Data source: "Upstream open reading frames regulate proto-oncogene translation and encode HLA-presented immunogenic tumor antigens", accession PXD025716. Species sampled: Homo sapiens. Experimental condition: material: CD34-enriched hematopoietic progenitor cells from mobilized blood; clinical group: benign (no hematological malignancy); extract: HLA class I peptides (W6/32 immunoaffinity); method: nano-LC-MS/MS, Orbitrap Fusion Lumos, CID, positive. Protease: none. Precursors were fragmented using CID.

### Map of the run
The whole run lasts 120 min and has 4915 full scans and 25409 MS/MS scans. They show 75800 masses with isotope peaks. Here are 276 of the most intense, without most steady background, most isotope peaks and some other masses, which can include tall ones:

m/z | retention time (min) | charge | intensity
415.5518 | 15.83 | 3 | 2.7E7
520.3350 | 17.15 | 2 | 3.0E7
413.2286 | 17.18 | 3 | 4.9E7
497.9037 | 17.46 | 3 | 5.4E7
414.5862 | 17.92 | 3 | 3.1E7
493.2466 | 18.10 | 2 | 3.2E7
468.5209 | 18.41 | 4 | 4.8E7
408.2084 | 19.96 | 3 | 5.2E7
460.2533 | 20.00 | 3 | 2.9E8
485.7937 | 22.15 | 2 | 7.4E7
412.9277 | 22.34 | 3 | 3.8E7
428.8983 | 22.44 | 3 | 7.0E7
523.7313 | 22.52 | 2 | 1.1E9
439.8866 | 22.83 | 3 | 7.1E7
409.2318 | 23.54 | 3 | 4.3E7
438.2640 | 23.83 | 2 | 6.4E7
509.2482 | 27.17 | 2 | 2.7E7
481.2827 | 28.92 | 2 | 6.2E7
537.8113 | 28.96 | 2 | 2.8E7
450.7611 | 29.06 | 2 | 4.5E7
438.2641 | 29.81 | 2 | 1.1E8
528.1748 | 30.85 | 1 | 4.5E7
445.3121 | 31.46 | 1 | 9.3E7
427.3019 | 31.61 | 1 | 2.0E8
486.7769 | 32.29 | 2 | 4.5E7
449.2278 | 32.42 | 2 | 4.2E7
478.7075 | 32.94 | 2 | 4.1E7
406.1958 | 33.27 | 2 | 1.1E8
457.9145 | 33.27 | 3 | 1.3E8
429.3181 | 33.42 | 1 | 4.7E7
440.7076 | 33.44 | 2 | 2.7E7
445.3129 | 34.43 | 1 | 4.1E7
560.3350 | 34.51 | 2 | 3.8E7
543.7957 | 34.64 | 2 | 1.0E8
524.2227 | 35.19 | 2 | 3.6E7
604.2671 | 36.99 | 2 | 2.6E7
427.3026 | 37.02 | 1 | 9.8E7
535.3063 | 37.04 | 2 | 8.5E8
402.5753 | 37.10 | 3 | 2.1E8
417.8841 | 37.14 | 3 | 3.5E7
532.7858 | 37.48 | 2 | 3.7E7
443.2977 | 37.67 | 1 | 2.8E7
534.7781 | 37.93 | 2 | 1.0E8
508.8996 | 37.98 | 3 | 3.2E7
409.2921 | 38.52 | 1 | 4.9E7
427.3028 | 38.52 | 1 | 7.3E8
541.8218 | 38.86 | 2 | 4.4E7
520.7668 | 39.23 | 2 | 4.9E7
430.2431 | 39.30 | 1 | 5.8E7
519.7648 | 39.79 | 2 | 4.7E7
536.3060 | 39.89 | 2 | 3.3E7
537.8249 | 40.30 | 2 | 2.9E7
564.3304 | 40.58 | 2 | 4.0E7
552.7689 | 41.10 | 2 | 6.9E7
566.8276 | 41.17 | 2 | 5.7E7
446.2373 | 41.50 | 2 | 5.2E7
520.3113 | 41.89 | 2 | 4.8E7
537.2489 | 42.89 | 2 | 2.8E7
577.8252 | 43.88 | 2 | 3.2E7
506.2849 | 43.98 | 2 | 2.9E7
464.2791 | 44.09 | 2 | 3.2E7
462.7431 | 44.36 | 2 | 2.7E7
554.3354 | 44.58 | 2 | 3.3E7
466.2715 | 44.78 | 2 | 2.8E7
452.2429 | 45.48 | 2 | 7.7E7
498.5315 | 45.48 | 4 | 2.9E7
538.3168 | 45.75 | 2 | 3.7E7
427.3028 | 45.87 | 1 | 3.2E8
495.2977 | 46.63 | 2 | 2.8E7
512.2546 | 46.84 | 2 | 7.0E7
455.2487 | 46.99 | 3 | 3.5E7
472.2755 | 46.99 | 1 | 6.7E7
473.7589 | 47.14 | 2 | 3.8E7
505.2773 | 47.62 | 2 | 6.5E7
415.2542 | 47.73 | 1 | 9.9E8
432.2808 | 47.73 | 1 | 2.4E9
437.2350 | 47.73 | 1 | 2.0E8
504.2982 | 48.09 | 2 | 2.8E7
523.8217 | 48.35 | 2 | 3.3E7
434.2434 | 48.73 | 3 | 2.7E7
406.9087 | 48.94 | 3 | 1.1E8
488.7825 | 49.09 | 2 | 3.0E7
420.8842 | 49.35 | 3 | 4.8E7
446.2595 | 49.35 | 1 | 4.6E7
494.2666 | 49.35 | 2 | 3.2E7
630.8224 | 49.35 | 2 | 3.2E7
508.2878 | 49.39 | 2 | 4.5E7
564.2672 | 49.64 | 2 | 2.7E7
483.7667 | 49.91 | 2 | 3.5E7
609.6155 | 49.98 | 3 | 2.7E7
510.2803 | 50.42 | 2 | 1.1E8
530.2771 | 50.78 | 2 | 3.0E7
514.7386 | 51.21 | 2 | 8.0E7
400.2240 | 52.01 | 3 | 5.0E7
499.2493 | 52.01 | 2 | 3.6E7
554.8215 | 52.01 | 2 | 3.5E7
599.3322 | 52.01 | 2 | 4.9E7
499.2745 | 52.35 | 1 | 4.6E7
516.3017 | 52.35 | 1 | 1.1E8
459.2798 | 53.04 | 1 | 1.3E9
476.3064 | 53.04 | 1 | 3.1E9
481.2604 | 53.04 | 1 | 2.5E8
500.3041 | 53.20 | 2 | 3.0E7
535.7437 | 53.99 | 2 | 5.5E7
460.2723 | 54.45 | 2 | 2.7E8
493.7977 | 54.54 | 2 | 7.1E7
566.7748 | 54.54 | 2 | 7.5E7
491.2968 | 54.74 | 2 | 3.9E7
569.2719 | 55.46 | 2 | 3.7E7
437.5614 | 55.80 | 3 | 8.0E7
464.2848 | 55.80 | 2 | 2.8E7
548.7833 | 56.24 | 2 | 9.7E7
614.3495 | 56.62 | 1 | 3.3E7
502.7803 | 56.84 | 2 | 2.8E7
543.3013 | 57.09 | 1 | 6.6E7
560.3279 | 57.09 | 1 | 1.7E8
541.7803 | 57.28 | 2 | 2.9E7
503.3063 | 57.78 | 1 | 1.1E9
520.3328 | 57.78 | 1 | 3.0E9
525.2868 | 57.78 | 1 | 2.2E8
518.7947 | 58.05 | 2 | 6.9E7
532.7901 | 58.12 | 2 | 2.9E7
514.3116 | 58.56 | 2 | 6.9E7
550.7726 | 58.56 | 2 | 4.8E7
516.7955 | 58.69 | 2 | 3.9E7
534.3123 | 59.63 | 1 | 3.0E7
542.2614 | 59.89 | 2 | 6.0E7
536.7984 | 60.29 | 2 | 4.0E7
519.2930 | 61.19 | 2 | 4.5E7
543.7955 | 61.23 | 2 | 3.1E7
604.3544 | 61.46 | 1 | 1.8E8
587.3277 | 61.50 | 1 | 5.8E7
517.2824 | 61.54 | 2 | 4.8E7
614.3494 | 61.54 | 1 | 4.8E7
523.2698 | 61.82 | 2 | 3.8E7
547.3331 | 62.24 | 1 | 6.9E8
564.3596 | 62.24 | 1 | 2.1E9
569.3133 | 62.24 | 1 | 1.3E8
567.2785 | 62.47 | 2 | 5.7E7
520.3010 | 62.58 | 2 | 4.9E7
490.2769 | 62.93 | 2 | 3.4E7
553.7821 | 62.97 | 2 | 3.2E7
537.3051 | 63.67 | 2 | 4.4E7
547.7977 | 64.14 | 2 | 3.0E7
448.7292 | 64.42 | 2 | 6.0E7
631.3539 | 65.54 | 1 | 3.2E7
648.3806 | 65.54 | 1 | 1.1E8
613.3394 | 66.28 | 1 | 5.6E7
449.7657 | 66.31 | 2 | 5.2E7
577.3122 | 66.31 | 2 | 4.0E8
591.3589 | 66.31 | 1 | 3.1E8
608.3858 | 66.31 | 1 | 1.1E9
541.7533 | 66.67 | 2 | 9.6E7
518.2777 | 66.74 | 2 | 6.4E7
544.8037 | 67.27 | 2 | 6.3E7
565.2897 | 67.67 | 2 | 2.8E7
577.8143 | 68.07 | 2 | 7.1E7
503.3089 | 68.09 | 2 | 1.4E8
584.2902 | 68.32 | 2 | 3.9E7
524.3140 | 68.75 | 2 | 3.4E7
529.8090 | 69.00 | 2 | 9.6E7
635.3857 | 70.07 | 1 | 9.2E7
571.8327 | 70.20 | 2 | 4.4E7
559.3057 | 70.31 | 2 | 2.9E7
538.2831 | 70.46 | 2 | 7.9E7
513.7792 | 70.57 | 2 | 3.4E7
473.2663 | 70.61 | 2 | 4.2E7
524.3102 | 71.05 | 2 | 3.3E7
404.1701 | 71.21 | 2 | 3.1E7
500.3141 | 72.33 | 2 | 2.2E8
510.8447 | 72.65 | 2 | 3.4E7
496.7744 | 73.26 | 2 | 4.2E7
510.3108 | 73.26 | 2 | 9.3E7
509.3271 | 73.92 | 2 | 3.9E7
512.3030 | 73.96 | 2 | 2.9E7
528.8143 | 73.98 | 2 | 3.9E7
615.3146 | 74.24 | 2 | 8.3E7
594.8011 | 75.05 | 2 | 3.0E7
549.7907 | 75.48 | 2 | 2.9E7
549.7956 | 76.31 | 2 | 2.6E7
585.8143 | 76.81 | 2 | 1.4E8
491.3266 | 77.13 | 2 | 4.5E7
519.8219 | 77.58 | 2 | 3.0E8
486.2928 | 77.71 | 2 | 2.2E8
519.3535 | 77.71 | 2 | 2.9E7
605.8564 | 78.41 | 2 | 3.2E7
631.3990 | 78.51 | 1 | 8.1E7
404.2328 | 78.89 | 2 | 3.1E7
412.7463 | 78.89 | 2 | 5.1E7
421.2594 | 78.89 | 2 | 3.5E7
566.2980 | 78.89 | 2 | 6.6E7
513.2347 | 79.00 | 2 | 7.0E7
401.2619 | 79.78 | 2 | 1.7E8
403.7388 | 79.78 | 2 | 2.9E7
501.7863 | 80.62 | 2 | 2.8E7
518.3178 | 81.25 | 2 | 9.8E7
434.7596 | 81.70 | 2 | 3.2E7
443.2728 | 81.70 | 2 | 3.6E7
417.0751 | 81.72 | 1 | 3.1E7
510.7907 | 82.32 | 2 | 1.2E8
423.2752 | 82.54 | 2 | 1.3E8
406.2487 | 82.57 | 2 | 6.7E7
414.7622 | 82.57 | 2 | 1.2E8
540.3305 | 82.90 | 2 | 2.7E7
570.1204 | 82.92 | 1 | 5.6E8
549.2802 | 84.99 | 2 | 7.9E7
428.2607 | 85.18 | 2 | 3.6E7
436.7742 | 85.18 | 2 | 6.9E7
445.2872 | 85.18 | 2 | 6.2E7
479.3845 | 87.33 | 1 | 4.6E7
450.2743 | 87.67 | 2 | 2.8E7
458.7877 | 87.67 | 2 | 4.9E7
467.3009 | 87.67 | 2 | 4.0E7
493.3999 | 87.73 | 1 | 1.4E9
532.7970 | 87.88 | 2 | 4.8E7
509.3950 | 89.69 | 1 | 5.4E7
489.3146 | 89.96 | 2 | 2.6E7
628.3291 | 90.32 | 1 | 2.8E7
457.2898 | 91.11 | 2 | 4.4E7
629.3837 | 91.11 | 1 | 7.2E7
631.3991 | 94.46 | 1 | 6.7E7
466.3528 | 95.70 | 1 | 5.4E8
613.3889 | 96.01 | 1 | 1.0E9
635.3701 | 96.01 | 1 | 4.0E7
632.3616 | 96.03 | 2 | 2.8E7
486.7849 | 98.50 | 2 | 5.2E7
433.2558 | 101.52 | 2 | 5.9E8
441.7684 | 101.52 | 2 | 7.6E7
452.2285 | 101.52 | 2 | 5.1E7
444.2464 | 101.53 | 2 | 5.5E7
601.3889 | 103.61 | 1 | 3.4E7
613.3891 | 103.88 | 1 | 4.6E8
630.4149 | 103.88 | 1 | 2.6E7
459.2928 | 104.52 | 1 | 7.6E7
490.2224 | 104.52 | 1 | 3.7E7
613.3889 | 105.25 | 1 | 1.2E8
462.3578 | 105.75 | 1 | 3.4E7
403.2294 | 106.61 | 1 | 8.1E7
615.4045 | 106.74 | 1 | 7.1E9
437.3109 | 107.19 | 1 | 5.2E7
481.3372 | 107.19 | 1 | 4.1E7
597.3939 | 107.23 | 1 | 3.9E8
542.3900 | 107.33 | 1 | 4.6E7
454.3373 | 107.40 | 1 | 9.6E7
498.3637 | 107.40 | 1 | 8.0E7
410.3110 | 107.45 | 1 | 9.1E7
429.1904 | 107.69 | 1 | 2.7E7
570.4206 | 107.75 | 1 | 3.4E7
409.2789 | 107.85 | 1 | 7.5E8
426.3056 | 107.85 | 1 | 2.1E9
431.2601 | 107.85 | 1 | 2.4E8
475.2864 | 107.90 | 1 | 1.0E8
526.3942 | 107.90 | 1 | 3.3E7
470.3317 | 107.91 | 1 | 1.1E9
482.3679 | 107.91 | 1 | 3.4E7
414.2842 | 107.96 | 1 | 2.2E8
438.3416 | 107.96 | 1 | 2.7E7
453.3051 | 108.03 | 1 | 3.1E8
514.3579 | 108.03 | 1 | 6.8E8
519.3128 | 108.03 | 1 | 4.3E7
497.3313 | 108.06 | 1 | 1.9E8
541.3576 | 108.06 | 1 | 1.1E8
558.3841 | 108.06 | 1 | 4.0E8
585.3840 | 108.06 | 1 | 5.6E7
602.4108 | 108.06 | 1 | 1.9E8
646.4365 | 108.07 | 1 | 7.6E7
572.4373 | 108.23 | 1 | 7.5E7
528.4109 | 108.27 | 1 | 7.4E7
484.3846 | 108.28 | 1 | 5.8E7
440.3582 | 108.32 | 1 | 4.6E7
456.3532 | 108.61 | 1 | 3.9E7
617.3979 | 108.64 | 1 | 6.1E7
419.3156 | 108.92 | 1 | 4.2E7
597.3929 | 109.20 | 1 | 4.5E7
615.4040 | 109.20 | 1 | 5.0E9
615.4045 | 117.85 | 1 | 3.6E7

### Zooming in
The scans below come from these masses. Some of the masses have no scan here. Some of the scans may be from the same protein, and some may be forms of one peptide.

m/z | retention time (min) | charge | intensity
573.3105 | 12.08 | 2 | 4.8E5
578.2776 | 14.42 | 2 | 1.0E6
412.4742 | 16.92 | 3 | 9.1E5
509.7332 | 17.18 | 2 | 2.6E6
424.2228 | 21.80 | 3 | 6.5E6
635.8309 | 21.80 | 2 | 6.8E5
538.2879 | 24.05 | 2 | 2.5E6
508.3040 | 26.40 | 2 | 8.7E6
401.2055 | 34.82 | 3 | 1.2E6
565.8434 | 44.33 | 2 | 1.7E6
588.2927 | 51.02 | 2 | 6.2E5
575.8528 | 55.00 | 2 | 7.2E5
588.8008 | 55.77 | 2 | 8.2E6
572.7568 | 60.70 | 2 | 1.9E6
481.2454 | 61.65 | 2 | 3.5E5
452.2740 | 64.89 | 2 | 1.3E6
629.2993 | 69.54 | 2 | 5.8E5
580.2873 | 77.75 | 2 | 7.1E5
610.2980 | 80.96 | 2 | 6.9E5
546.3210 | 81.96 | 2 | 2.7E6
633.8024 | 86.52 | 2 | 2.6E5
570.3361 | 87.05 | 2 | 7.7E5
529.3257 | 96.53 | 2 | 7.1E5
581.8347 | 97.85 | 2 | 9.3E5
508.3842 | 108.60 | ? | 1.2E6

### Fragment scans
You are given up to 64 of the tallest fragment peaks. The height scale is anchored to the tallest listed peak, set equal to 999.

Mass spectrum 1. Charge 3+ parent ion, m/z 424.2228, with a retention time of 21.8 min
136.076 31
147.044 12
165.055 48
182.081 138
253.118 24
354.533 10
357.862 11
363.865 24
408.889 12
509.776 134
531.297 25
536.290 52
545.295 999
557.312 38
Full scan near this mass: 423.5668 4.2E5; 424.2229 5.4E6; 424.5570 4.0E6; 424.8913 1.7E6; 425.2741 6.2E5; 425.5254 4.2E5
Matches: {"RRKDFVSEAY": "60%"}
Protein: Cytoplasmic FMR1-interacting protein 1 (CYFIP1, Q7L576) (or a close relative), if the peptide is right
Annotation: 136.076 is Y immonium, 182.081 is y1, 253.118 is y2, 509.776 is b8++, 536.290 is b9-H2O++, 545.295 is b9++

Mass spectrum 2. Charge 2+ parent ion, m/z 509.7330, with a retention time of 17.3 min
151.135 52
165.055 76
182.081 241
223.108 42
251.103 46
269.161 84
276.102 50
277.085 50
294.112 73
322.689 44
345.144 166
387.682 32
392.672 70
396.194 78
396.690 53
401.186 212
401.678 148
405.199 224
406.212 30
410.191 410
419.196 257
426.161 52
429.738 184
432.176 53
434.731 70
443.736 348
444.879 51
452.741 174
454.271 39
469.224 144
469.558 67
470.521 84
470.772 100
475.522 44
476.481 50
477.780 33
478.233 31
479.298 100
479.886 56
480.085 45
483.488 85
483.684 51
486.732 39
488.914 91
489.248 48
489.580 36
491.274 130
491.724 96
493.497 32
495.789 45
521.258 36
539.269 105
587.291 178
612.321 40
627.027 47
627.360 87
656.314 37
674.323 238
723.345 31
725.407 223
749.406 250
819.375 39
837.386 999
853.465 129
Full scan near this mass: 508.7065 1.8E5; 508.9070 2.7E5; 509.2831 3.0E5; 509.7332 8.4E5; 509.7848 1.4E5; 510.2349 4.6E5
Matches: {"SARGSQSYY": "90%"}
Protein: SWI/SNF-related matrix-associated actin-dependent regulator of chromatin subfamily A member 2 (SMARCA2, P51531)
Annotation: 182.081 is y1, 345.144 is y2, 410.191 is b8-H2O++, 419.196 is b8++, 432.176 is y3, 587.291 is b6, 656.314 is b7-H2O, 674.323 is b7, 819.375 is b8-H2O, 837.386 is b8

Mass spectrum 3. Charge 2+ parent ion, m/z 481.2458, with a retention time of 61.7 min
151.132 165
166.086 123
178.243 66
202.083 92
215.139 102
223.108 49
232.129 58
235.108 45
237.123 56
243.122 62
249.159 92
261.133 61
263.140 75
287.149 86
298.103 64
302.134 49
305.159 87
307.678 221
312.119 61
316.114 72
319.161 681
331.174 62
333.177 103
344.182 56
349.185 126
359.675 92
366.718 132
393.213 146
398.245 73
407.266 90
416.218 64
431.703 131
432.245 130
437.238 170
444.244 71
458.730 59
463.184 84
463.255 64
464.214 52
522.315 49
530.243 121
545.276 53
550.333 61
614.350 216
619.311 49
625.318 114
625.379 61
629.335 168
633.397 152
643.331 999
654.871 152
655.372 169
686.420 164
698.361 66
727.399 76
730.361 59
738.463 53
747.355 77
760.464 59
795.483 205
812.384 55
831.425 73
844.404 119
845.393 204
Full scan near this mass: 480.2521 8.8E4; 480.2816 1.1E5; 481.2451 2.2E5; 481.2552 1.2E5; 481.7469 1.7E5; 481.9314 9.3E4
Matches: {"TLEDALSNV": "99%"}
Protein: Cytoplasmic FMR1-interacting protein 1 (CYFIP1, Q7L576) (or a close relative)
Annotation: 215.139 is b2, 232.129 is y2, 298.103 is int EDA-H2O, 302.134 is y3-NH3, 316.114 is int EDA, 319.161 is y3, 344.182 is b3, 432.245 is y4, 530.243 is b5, 625.318 is b6-H2O, 643.331 is b6, 730.361 is b7, 747.355 is y7, 844.404 is b8

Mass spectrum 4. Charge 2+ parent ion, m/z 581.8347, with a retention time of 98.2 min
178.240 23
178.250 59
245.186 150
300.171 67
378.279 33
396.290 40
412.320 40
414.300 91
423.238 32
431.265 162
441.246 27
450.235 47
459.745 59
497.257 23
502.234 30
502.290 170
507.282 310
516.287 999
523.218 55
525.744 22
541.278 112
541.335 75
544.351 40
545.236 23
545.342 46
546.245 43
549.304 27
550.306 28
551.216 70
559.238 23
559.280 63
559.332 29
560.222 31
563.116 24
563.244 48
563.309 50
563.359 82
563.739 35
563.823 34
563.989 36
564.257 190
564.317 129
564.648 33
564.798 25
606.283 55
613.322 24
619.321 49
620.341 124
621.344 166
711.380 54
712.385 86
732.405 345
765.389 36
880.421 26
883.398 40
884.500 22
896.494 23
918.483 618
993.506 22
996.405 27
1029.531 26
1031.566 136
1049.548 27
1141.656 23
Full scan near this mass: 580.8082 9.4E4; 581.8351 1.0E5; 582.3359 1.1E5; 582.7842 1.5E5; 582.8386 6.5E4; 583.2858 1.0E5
Matches: {"SRFDLLWLI": "99%"}
Protein: DNA replication licensing factor MCM7 (MCM7, P33993)
Annotation: 245.186 is y2, 300.171 is int LW, 431.265 is y3, 459.745 is b7++, 507.282 is b8-H2O++, 516.287 is b8++, 544.351 is y4, 619.321 is b5, 732.405 is b6, 918.483 is b7, 1031.566 is b8
Likely interfering peptide: SWPGLAVGNLF (2+, m/z 580.81): 450.235 is y4, 541.278 is b5, 549.304 is y5, 620.341 is y6, 711.380 is b7

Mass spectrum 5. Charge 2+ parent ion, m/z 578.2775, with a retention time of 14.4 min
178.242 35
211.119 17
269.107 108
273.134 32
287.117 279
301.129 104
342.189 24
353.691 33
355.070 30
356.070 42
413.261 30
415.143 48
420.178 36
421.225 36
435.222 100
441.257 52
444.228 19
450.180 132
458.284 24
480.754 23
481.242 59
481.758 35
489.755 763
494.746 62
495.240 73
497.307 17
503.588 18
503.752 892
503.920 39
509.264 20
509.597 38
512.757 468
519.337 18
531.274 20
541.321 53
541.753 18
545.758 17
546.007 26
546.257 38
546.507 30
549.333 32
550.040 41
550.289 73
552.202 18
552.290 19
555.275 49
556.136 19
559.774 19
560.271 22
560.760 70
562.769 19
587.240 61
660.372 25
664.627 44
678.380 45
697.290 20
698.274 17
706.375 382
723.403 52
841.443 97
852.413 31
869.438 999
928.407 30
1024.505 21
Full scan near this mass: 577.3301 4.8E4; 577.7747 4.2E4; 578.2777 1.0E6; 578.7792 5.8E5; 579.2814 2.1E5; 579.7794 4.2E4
Matches: {"ARNVQHYHM": "99%"}
Protein: Peptidoglycan recognition protein 1 (PGLYRP1, O75594)
Annotation: 211.119 is b2-NH3, 269.107 is y2-H2O, 273.134 is int HY-CO, 287.117 is y2, 301.129 is int HY, 342.189 is b3, 353.691 is b6++, 413.261 is a4, 435.222 is b7++, 441.257 is b4, 450.180 is y3, 494.746 is b8-H2O++, 495.240 is b8-NH3++, 503.752 is b8++, 552.290 is b5-NH3, 587.240 is y4, 678.380 is a6, 698.274 is y5-NH3, 706.375 is b6, 841.443 is a7, 852.413 is b7-NH3, 869.438 is b7, 928.407 is y7

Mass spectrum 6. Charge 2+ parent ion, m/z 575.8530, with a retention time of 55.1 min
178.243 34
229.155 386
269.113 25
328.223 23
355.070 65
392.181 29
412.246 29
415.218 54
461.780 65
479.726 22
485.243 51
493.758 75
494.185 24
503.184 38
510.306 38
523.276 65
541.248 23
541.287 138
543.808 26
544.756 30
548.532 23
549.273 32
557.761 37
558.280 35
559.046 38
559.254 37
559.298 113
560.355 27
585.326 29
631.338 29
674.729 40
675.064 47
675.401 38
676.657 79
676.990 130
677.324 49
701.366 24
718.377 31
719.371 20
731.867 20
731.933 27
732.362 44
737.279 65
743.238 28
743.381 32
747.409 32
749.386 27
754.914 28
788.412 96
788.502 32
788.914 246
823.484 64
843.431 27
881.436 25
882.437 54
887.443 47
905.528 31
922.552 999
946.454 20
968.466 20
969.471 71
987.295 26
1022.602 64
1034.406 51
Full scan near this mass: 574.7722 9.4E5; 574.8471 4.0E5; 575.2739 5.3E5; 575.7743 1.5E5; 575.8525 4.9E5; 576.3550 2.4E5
Matches: {"KYAPLHLVPL": "99%"}
Protein: Cytoplasmic FMR1-interacting protein 1 (CYFIP1, Q7L576) (or a close relative)
Annotation: 229.155 is y2, 328.223 is y3, 412.246 is b7++, 461.780 is b8++, 510.306 is b9++, 560.355 is int PLHLV, 788.502 is y7, 823.484 is b7, 905.528 is b8-NH3, 922.552 is b8, 1022.602 is y9

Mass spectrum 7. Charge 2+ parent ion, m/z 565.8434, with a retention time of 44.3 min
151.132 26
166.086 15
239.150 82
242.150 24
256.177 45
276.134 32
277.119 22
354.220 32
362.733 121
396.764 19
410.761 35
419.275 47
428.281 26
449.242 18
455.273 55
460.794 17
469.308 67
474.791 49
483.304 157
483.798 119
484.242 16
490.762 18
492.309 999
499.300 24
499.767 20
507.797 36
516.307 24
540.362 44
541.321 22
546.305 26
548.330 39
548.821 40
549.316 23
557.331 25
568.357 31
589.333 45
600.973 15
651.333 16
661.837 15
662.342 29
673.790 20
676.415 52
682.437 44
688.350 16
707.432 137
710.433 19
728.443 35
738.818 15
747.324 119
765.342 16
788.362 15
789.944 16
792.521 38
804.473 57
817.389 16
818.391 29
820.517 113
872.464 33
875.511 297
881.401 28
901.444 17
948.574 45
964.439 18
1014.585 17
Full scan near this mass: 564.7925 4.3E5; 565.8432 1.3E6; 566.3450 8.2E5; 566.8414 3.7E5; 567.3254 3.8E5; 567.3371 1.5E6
Matches: {"VRAQIRLQF": "99%"}
Protein: DNA repair protein RAD50 (RAD50, Q92878)
Annotation: 166.086 is y1, 239.150 is b2-NH3, 242.150 is int QI, 256.177 is b2, 276.134 is y2-H2O, 277.119 is y2-NH3, 354.220 is b6-NH3++, 362.733 is b6++, 410.761 is b7-NH3++, 419.275 is b7++, 455.273 is b4, 474.791 is b8-NH3++, 483.304 is b8++, 507.797 is y8-NH3++, 516.307 is y8++, 540.362 is a5, 546.305 is y4-NH3, 557.331 is parent-NH3++, 568.357 is b5, 676.415 is y5, 707.432 is b6-NH3, 804.473 is y6, 820.517 is b7-NH3, 875.511 is y7, 948.574 is b8-NH3, 1014.585 is y8-NH3

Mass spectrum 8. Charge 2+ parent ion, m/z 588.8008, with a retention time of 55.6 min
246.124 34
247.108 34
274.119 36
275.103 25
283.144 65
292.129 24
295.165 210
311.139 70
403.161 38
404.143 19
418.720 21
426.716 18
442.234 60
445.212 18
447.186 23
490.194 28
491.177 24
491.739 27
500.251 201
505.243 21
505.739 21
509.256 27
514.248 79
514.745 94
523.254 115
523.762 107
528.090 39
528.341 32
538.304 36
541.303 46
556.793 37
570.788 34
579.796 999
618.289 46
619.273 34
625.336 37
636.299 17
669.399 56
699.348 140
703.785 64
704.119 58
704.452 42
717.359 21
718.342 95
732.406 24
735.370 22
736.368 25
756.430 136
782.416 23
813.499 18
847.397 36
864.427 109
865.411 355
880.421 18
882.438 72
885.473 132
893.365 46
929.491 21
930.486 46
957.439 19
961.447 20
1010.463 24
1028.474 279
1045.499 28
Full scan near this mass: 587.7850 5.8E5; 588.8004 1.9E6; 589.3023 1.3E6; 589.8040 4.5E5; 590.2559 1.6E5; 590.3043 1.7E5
Matches: {"QYESKVFYL": "99%"}
Protein: 14-3-3 protein eta (YWHAH, Q04917) (or a close relative)
Annotation: 274.119 is b2-H2O, 275.103 is b2-NH3, 283.144 is int FY-CO, 292.129 is b2, 295.165 is y2, 311.139 is int FY, 403.161 is b3-H2O, 404.143 is b3-NH3, 442.234 is y3, 490.194 is b4-H2O, 491.177 is b4-NH3, 514.248 is b8-H2O++, 514.745 is b8-NH3++, 523.254 is b8++, 538.304 is int KVFY, 541.303 is y4, 579.796 is parent-H2O++, 618.289 is b5-H2O, 619.273 is b5-NH3, 636.299 is b5, 669.399 is y5, 717.359 is b6-H2O, 718.342 is b6-NH3, 735.370 is b6, 756.430 is y6, 864.427 is b7-H2O, 865.411 is b7-NH3, 882.438 is b7, 885.473 is y7, 1028.474 is b8-NH3, 1045.499 is b8

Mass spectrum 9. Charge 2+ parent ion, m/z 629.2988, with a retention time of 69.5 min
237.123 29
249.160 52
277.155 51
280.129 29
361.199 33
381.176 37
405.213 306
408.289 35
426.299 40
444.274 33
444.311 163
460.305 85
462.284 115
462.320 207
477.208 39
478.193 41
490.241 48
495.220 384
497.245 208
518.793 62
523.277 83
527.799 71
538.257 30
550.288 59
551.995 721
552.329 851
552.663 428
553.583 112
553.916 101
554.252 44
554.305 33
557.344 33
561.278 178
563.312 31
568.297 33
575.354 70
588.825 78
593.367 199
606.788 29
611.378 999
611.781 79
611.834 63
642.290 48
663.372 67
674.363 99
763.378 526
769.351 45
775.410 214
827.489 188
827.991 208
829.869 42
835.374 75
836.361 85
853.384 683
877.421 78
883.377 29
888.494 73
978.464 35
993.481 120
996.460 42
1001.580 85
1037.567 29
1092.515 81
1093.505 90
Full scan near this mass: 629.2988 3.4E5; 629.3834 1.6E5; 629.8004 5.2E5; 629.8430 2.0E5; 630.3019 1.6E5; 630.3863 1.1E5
Matches: {"LYQPNFNTNF": "99%"}
Protein: Cytoplasmic FMR1-interacting protein 1 (CYFIP1, Q7L576)
Annotation: 249.160 is a2, 277.155 is b2, 280.129 is y2, 381.176 is y3, 405.213 is b3, 477.208 is y4-H2O, 478.193 is y4-NH3, 495.220 is y4, 642.290 is y5, 763.378 is b6, 835.374 is y7-H2O, 836.361 is y7-NH3, 853.384 is y7, 877.421 is b7, 978.464 is b8, 1092.515 is b9
Likely interfering peptide: QELLTIAERW (2+, m/z 629.84): 361.199 is y2, 490.241 is y3, 561.278 is y4, 674.363 is y5, 775.410 is y6, 888.494 is y7, 1001.580 is y8

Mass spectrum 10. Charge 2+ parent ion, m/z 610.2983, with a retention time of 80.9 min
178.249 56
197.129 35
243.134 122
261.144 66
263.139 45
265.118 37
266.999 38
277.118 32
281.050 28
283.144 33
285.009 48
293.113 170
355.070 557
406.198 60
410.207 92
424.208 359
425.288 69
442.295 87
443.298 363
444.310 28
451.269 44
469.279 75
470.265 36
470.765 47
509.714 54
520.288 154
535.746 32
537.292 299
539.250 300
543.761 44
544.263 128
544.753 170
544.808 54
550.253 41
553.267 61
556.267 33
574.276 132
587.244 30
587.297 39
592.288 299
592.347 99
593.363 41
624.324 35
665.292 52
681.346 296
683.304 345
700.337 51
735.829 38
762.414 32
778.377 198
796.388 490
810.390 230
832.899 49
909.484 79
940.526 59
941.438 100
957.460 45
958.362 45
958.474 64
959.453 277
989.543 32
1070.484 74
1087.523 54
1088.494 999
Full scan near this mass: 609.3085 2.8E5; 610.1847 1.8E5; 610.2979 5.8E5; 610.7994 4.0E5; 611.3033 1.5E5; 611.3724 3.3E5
Matches: {"VYFEGSIYEI": "99%"}
Protein: Protein THEMIS2 (THEMIS2, Q5TEJ8)
Annotation: 243.134 is y2-H2O, 261.144 is y2, 263.139 is b2, 265.118 is int YE-CO, 277.118 is int FE, 293.113 is int YE, 406.198 is y3-H2O, 410.207 is b3, 424.208 is y3, 537.292 is y4, 539.250 is b4, 624.324 is y5, 665.292 is b6-H2O, 681.346 is y6, 683.304 is b6, 778.377 is b7-H2O, 796.388 is b7, 810.390 is y7, 941.438 is b8-H2O, 957.460 is y8, 959.453 is b8, 1070.484 is b9-H2O, 1088.494 is b9

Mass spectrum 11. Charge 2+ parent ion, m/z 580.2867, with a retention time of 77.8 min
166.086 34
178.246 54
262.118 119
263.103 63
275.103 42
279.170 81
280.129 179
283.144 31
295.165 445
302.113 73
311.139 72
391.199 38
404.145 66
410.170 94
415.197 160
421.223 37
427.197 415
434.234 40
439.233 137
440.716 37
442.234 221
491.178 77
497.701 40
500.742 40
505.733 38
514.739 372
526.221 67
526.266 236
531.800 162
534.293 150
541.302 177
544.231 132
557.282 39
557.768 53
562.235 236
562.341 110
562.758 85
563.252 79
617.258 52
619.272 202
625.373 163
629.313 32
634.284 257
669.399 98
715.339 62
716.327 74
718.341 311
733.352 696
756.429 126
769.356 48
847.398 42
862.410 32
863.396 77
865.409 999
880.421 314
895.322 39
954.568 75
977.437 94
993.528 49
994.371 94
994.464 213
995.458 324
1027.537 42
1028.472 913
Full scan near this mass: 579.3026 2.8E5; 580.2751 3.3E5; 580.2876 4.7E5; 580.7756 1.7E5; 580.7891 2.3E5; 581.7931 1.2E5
Against scan 8, this peptide measures about 17.03 Da lighter. Shared peaks include scan 8's y2, y3, y4, y5 and y6. Moved by the same mass: that scan's b2 to 275.103, b5 to 619.272, b6 to 718.341, b7 to 865.409, b8 to 1028.472.
Matches: {"[Gln->pyro-Glu]-QYESKVFYL": "99%"}
Protein: 14-3-3 protein eta (YWHAH, Q04917) (or a close relative)
Annotation: 275.103 is b2, 283.144 is int FY-CO, 295.165 is y2, 311.139 is int FY, 404.145 is b3, 434.234 is y7-H2O++, 442.234 is y3, 491.178 is b4, 505.733 is b8-H2O++, 514.739 is b8++, 541.302 is y4, 619.272 is b5, 669.399 is y5, 718.341 is b6, 756.429 is y6, 847.398 is b7-H2O, 865.409 is b7, 1028.472 is b8
Likely interfering peptide: QYVNEVFNF (2+, m/z 580.27): 166.086 is y1, 280.129 is y2, 391.199 is b3, 427.197 is y3, 526.266 is y4, 634.284 is b5, 733.352 is b6, 769.356 is y6, 880.421 is b7, 994.464 is b8

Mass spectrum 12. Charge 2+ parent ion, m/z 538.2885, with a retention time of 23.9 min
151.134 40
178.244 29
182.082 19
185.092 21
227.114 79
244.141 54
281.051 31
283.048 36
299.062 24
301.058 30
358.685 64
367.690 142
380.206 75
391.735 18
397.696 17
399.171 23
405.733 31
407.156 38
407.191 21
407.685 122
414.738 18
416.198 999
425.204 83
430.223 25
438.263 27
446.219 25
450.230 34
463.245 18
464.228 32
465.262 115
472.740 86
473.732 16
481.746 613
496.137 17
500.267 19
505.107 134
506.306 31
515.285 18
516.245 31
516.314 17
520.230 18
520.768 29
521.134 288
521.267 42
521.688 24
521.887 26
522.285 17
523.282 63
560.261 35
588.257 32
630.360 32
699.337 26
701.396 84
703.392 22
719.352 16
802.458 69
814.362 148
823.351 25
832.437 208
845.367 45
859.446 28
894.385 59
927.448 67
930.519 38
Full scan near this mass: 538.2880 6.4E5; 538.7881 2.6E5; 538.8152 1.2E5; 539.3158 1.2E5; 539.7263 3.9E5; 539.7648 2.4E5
Matches: {"SRMANRDLL": "99%"}
Protein: Annexin A7 (ANXA7, P20073)
Annotation: 227.114 is b2-NH3, 244.141 is b2, 358.685 is b6++, 407.191 is b7-H2O++, 407.685 is b7-NH3++, 416.198 is b7++, 446.219 is b4, 464.228 is b8-NH3++, 472.740 is b8++, 516.314 is y4, 560.261 is b5, 630.360 is y5, 699.337 is b6-NH3, 701.396 is y6, 814.362 is b7-NH3, 832.437 is y7, 927.448 is b8-NH3

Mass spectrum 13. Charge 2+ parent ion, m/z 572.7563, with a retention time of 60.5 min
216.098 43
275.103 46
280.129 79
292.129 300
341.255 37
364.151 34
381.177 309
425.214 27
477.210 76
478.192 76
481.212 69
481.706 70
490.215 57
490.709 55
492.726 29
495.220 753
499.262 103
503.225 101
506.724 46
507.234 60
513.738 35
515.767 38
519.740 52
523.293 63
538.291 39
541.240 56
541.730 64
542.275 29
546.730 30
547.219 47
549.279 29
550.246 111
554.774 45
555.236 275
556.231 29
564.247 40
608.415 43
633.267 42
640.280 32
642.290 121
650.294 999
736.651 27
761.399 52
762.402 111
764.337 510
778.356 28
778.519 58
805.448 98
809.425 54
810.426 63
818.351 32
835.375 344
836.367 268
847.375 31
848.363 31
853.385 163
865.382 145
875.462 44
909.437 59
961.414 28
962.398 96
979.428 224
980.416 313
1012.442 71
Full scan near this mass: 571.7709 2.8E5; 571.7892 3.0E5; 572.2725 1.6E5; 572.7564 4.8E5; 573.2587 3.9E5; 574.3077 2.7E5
Compared with scan 9, this peptide measures about 113.09 Da lighter. Recurring here: that scan's y2, y3, y4, y5 and y7. Shifted by that mass: that scan's b3 to 292.129 (b2 here), b6 to 650.294 (b5 here), b7 to 764.337 (b6 here), b8 to 865.382 (b7 here), b9 to 979.428 (b8 here).
Matches: {"YQPNFNTNF": "99%"}
Protein: Cytoplasmic FMR1-interacting protein 1 (CYFIP1, Q7L576)
Annotation: 216.098 is int NT, 275.103 is b2-NH3, 280.129 is y2, 292.129 is b2, 364.151 is y3-NH3, 381.177 is y3, 477.210 is y4-H2O, 478.192 is y4-NH3, 495.220 is y4, 503.225 is b4, 564.247 is parent-NH3++, 633.267 is b5-NH3, 642.290 is y5, 650.294 is b5, 764.337 is b6, 835.375 is y7-H2O, 847.375 is b7-H2O, 848.363 is b7-NH3, 853.385 is y7, 865.382 is b7, 961.414 is b8-H2O, 962.398 is b8-NH3, 979.428 is b8

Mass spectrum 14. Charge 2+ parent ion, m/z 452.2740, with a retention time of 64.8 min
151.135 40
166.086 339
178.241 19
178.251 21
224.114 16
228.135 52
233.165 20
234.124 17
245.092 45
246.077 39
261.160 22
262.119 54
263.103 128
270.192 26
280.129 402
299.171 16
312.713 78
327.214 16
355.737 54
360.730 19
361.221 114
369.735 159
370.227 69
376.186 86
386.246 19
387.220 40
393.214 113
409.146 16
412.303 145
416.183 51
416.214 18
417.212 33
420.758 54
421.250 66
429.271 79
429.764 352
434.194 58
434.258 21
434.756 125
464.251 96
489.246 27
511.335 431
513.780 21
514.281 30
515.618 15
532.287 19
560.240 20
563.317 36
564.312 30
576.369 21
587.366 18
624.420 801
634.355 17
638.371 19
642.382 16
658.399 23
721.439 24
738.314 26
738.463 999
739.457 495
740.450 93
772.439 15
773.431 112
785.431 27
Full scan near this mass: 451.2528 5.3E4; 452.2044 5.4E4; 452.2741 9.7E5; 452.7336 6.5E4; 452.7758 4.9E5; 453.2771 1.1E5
Matches: {"RLGLALNF": "98%"}
Protein: 14-3-3 protein eta (YWHAH, Q04917) (or a close relative)
Annotation: 166.086 is y1, 228.135 is int LN, 262.119 is y2-H2O, 263.103 is y2-NH3, 270.192 is b2, 280.129 is y2, 299.171 is int ALN, 312.713 is b6++, 327.214 is b3, 360.730 is b7-H2O++, 361.221 is b7-NH3++, 369.735 is b7++, 376.186 is y3-NH3, 393.214 is y3, 464.251 is y4, 511.335 is b5, 624.420 is b6, 634.355 is y6, 721.439 is b7-NH3, 738.463 is b7

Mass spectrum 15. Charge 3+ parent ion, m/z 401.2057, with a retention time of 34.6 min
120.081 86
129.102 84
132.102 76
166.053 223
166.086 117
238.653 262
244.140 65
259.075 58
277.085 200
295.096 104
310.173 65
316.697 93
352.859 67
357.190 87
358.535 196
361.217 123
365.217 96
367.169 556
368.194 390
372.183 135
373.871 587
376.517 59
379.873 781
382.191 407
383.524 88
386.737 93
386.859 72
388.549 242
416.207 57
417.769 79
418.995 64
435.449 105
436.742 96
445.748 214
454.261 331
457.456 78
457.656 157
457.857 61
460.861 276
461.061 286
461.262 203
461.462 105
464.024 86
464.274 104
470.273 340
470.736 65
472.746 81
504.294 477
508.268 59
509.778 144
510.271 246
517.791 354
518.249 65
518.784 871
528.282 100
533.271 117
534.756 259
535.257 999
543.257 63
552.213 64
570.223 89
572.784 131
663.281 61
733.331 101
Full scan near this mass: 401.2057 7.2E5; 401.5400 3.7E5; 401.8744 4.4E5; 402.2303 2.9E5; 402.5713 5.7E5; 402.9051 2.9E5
Matches: {"SRFIKFQEM[Oxidation]": "99%"}
Protein: DNA replication licensing factor MCM7 (MCM7, P33993)
Annotation: 120.081 is F immonium, 166.053 is y1, 244.140 is b2, 277.085 is y2-H2O, 295.096 is y2, 316.697 is b5++, 379.873 is parent-CH4SO+++, 445.748 is b7-NH3++, 454.261 is b7++, 470.736 is y7-H2O++, 504.294 is b4, 509.778 is b8-H2O++, 510.271 is b8-NH3++, 518.784 is b8++, 533.271 is int KFQE, 552.213 is y4-H2O, 570.223 is y4

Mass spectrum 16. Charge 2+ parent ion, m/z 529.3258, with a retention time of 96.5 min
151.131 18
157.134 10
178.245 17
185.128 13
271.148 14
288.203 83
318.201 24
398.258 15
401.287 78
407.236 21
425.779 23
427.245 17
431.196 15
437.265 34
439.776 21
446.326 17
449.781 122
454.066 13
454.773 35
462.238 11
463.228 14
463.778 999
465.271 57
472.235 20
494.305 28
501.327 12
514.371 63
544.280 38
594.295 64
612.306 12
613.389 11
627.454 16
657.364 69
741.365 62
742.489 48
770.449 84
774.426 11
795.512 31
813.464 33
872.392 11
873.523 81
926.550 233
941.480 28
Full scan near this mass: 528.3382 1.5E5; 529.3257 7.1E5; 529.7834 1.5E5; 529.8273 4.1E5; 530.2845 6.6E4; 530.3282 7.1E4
Matches: {"AIMDLLLRL": "85%", "ALMDLLLRL": "10%"}
Protein: Serine/threonine-protein phosphatase 6 regulatory subunit 1 (PPP6R1, Q9UPN7) (or a close relative)
Annotation (best match): 157.134 is a2, 185.128 is b2, 288.203 is y2, 401.287 is y3, 431.196 is b4, 437.265 is y7++, 454.773 is b8-H2O++, 463.778 is b8++, 514.371 is y4, 544.280 is b5, 627.454 is y5, 657.364 is b6, 742.489 is y6, 770.449 is b7, 873.523 is y7, 926.550 is b8

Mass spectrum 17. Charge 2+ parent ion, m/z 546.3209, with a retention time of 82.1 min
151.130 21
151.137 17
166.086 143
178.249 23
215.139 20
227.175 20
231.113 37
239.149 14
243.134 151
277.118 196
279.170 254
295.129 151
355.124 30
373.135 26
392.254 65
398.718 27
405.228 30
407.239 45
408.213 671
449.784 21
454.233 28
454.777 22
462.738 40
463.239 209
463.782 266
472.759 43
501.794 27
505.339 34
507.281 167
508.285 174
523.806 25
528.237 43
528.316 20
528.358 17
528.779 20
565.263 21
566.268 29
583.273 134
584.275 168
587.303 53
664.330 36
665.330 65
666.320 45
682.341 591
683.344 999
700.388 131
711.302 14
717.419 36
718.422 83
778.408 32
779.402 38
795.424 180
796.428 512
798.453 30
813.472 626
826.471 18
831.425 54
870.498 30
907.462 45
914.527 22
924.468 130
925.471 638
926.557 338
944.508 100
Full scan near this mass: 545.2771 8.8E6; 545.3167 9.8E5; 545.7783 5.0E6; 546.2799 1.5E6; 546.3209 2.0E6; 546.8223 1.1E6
Matches: {"ELTDKLLIF": "45%", "MRELGLLIF": "25%", "MGRKNLLIF": "20%", "MRDAIILIF": "10%"}
Protein: Vesicle transport protein SEC20 (BNIP1, Q12981), if the peptide is right
Annotation (best match): 166.086 is y1, 215.139 is a2, 243.134 is b2, 279.170 is y2, 392.254 is y3, 407.239 is b7++, 454.777 is b8-H2O++, 463.782 is b8++, 505.339 is y4, 587.303 is b5, 700.388 is b6, 813.472 is b7, 926.557 is b8
Likely interfering peptide: EENPIVLEF (2+, m/z 545.28): 295.129 is y2, 373.135 is b3, 408.213 is y3, 507.281 is y4, 583.273 is b5, 682.341 is b6, 717.419 is y6, 795.424 is b7, 924.468 is b8

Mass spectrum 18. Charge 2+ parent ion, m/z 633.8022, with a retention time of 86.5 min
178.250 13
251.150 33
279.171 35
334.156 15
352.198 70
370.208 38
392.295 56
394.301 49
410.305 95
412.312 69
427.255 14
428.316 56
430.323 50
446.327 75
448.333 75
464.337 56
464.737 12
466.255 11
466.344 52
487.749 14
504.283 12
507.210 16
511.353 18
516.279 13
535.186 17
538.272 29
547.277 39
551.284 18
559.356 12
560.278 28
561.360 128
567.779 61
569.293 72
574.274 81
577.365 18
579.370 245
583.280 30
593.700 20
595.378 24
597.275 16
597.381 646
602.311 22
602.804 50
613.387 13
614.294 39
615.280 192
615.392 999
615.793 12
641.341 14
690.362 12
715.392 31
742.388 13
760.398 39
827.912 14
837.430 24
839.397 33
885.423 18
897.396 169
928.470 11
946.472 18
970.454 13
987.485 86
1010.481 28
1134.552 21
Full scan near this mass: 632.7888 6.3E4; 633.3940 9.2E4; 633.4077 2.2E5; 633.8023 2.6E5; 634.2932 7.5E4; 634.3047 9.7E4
Matches: {"[Acetyl]-MFWKFDLHT": "90%"}
Protein: Serine/threonine-protein phosphatase 6 regulatory subunit 1 (PPP6R1, Q9UPN7)
Annotation: 352.198 is y3-H2O, 370.208 is y3, 464.737 is y7-H2O++, 507.210 is b3, 538.272 is y8-H2O++, 547.277 is y8++, 574.274 is b8++, 614.294 is y5-H2O, 742.388 is y6-H2O, 760.398 is y6, 897.396 is b6, 928.470 is y7-H2O, 946.472 is y7, 1010.481 is b7

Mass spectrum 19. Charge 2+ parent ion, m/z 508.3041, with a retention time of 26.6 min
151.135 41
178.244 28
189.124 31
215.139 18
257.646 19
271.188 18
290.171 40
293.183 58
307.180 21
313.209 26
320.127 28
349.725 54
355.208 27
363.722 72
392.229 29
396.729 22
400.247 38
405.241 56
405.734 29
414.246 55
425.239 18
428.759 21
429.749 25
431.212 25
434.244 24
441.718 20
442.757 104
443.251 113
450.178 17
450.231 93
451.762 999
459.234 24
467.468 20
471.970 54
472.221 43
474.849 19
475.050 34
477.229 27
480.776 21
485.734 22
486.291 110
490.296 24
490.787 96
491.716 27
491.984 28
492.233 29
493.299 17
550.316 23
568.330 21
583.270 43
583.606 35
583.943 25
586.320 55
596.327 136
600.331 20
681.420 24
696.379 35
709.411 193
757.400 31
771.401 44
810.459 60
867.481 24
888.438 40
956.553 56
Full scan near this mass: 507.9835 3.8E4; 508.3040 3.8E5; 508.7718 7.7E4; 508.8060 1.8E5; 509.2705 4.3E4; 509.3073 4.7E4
Matches: {"RRSNVLTGL": "99%"}
Protein: E3 SUMO-protein ligase CBX4 (CBX4, O00257)
Annotation: 189.124 is y2, 257.646 is b4++, 290.171 is y3, 307.180 is b5++, 313.209 is b2, 355.208 is b6-NH3++, 363.722 is b6++, 405.241 is b7-H2O++, 405.734 is b7-NH3++, 414.246 is b7++, 434.244 is b8-NH3++, 442.757 is b8++, 596.327 is b5-NH3, 709.411 is b6-NH3, 810.459 is b7-NH3, 867.481 is b8-NH3

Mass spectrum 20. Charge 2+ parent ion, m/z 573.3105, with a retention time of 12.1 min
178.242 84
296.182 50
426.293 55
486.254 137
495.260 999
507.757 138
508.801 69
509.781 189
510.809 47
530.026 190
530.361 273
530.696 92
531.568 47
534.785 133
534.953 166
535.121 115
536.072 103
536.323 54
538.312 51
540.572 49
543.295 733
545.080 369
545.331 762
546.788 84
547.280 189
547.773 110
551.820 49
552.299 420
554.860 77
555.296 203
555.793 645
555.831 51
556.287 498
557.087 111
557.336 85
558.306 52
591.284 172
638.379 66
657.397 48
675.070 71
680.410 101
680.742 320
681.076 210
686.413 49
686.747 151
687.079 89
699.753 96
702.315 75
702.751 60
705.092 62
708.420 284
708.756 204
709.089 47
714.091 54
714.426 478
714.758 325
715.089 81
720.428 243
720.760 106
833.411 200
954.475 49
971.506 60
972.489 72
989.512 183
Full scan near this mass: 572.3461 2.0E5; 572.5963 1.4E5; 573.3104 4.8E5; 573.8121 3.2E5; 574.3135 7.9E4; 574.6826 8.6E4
Matches: {"RRLESSGAGGR": "99%"}
Protein: Myeloid leukemia factor 2 (MLF2, Q15773)
Annotation: 296.182 is b2-NH3, 426.293 is b3, 486.254 is b10++, 495.260 is y10++, 538.312 is b4-NH3, 591.284 is y7, 702.315 is y8-H2O, 833.411 is y9, 954.475 is b10-NH3, 971.506 is b10, 972.489 is y10-NH3, 989.512 is y10

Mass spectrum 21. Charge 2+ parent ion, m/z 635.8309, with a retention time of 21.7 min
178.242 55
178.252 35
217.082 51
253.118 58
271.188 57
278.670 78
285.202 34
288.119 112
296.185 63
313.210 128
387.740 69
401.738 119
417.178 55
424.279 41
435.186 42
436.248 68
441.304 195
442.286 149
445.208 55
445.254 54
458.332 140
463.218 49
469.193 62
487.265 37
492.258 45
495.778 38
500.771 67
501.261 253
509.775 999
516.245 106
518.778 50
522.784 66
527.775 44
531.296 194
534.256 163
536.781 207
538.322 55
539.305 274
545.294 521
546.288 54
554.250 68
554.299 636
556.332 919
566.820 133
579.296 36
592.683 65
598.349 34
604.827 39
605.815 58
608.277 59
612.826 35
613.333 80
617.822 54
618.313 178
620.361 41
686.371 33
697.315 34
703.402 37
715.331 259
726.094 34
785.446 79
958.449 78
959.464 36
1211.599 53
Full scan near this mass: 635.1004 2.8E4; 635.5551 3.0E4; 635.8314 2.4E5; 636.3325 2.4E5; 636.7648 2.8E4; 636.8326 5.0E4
Matches: {"RRKDFVSEAY": "99%"}
Protein: Cytoplasmic FMR1-interacting protein 1 (CYFIP1, Q7L576) (or a close relative)
Annotation: 217.082 is int SE, 253.118 is y2, 285.202 is int RK, 288.119 is int SEA, 296.185 is b2-NH3, 313.210 is b2, 401.738 is b6++, 424.279 is b3-NH3, 436.248 is b7-H2O++, 441.304 is b3, 445.254 is b7++, 463.218 is int FVSE, 469.193 is y4, 500.771 is b8-H2O++, 501.261 is b8-NH3++, 509.775 is b8++, 536.781 is b9-NH3++, 538.322 is b4-H2O, 539.305 is b4-NH3, 545.294 is b9++, 556.332 is b4, 686.371 is b5-NH3, 697.315 is y6-H2O, 703.402 is b5, 715.331 is y6, 785.446 is b6-NH3, 958.449 is y8

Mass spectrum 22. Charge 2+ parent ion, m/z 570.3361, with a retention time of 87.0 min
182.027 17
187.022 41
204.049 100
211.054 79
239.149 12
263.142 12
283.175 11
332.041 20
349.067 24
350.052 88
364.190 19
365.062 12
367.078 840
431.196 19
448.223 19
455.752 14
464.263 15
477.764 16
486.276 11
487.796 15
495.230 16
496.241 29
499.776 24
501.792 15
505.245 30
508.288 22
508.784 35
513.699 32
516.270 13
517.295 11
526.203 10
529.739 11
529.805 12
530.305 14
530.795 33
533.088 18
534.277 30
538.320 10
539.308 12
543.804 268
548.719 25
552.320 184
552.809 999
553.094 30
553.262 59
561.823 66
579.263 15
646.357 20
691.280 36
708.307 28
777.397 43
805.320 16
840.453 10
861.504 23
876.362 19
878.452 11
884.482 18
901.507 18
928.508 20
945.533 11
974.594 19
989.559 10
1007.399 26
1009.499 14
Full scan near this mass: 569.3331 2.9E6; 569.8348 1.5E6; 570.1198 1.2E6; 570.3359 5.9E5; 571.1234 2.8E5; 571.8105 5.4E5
Matches: no peptide assigned

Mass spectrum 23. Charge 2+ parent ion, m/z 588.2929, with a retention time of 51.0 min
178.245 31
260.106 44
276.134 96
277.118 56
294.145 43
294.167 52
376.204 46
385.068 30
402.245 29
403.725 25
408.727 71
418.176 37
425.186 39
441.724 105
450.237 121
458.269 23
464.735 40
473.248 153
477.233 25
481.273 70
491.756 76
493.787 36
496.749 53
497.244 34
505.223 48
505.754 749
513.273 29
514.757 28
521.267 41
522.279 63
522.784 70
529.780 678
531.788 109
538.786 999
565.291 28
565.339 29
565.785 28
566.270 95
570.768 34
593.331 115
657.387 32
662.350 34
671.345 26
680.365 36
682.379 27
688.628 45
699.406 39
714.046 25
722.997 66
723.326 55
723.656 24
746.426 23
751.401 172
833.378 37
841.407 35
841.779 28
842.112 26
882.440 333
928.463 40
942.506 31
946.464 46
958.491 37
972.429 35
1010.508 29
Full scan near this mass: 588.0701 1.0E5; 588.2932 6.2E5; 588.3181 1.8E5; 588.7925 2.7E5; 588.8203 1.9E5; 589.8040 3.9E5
Matches: {"HRLWSAMQF": "99%"}
Protein: Cytoplasmic FMR1-interacting protein 1 (CYFIP1, Q7L576) (or a close relative)
Annotation: 276.134 is y2-H2O, 277.118 is y2-NH3, 294.145 is y2, 294.167 is b2, 376.204 is b6++, 418.176 is int SAMQ, 425.186 is y3, 441.724 is b7++, 496.749 is b8-H2O++, 497.244 is b8-NH3++, 505.754 is b8++, 565.339 is a4, 593.331 is b4, 662.350 is b5-H2O, 680.365 is b5, 751.401 is b6, 882.440 is b7, 1010.508 is b8

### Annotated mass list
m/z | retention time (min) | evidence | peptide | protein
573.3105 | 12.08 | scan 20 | RRLESSGAGGR | MLF2
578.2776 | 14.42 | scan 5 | ARNVQHYHM | PGLYRP1
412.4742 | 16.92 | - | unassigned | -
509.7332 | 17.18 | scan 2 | SARGSQSYY | SMARCA2
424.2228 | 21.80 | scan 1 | RRKDFVSEAY (uncertain) | CYFIP1 (or a close relative), if the peptide is right
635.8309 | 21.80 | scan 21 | RRKDFVSEAY | CYFIP1 (or a close relative)
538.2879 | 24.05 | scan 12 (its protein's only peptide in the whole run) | SRMANRDLL | ANXA7 (rests on one peptide)
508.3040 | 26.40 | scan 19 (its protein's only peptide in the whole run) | RRSNVLTGL | CBX4 (rests on one peptide)
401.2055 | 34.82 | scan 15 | SRFIKFQEM[Oxidation] | MCM7
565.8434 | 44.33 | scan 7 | VRAQIRLQF | RAD50
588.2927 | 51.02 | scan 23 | HRLWSAMQF | CYFIP1 (or a close relative)
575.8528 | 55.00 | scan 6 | KYAPLHLVPL | CYFIP1 (or a close relative)
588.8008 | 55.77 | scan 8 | QYESKVFYL | YWHAH (or a close relative)
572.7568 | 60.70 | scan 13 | YQPNFNTNF | CYFIP1
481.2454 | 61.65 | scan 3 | TLEDALSNV | CYFIP1 (or a close relative)
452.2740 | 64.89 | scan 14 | RLGLALNF | YWHAH (or a close relative)
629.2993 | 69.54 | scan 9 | LYQPNFNTNF | CYFIP1
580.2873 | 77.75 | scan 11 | [Gln->pyro-Glu]-QYESKVFYL | YWHAH (or a close relative)
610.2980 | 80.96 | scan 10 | VYFEGSIYEI | THEMIS2
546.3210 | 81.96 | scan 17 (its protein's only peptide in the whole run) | ELTDKLLIF (only a guess) | BNIP1, if the peptide is right (rests on one peptide)
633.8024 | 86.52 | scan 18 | [Acetyl]-MFWKFDLHT | PPP6R1
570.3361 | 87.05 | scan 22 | unassigned | -
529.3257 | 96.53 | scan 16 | AIMDLLLRL | PPP6R1 (or a close relative)
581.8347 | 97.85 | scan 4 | SRFDLLWLI | MCM7
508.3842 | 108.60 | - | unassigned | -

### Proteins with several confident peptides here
- Scans 3, 6, 9, 13, 21 and 23: 6 peptides of Cytoplasmic FMR1-interacting protein 1 (CYFIP1, Q7L576). These scans cover residues 6-14, 37-46, 148-157, 1053-1062 and 1128-1136 of its 1253 residues. 4 of the peptides could also come from a close relative. Scan 1 may belong here too.
- Scans 4 and 15: 2 peptides of DNA replication licensing factor MCM7 (MCM7, P33993). These scans cover residues 227-235 and 513-521 of its 719 residues.
- Scans 8, 11 and 14: 2 peptides of 14-3-3 protein eta (YWHAH, Q04917). These scans cover residues 116-124 and 172-179 of its 246 residues. Each could also come from a close relative.
- Scans 16 and 18: 2 peptides of Serine/threonine-protein phosphatase 6 regulatory subunit 1 (PPP6R1, Q9UPN7). These scans cover residues 1-9 and 161-169 of its 881 residues. 1 of the peptides could also come from a close relative.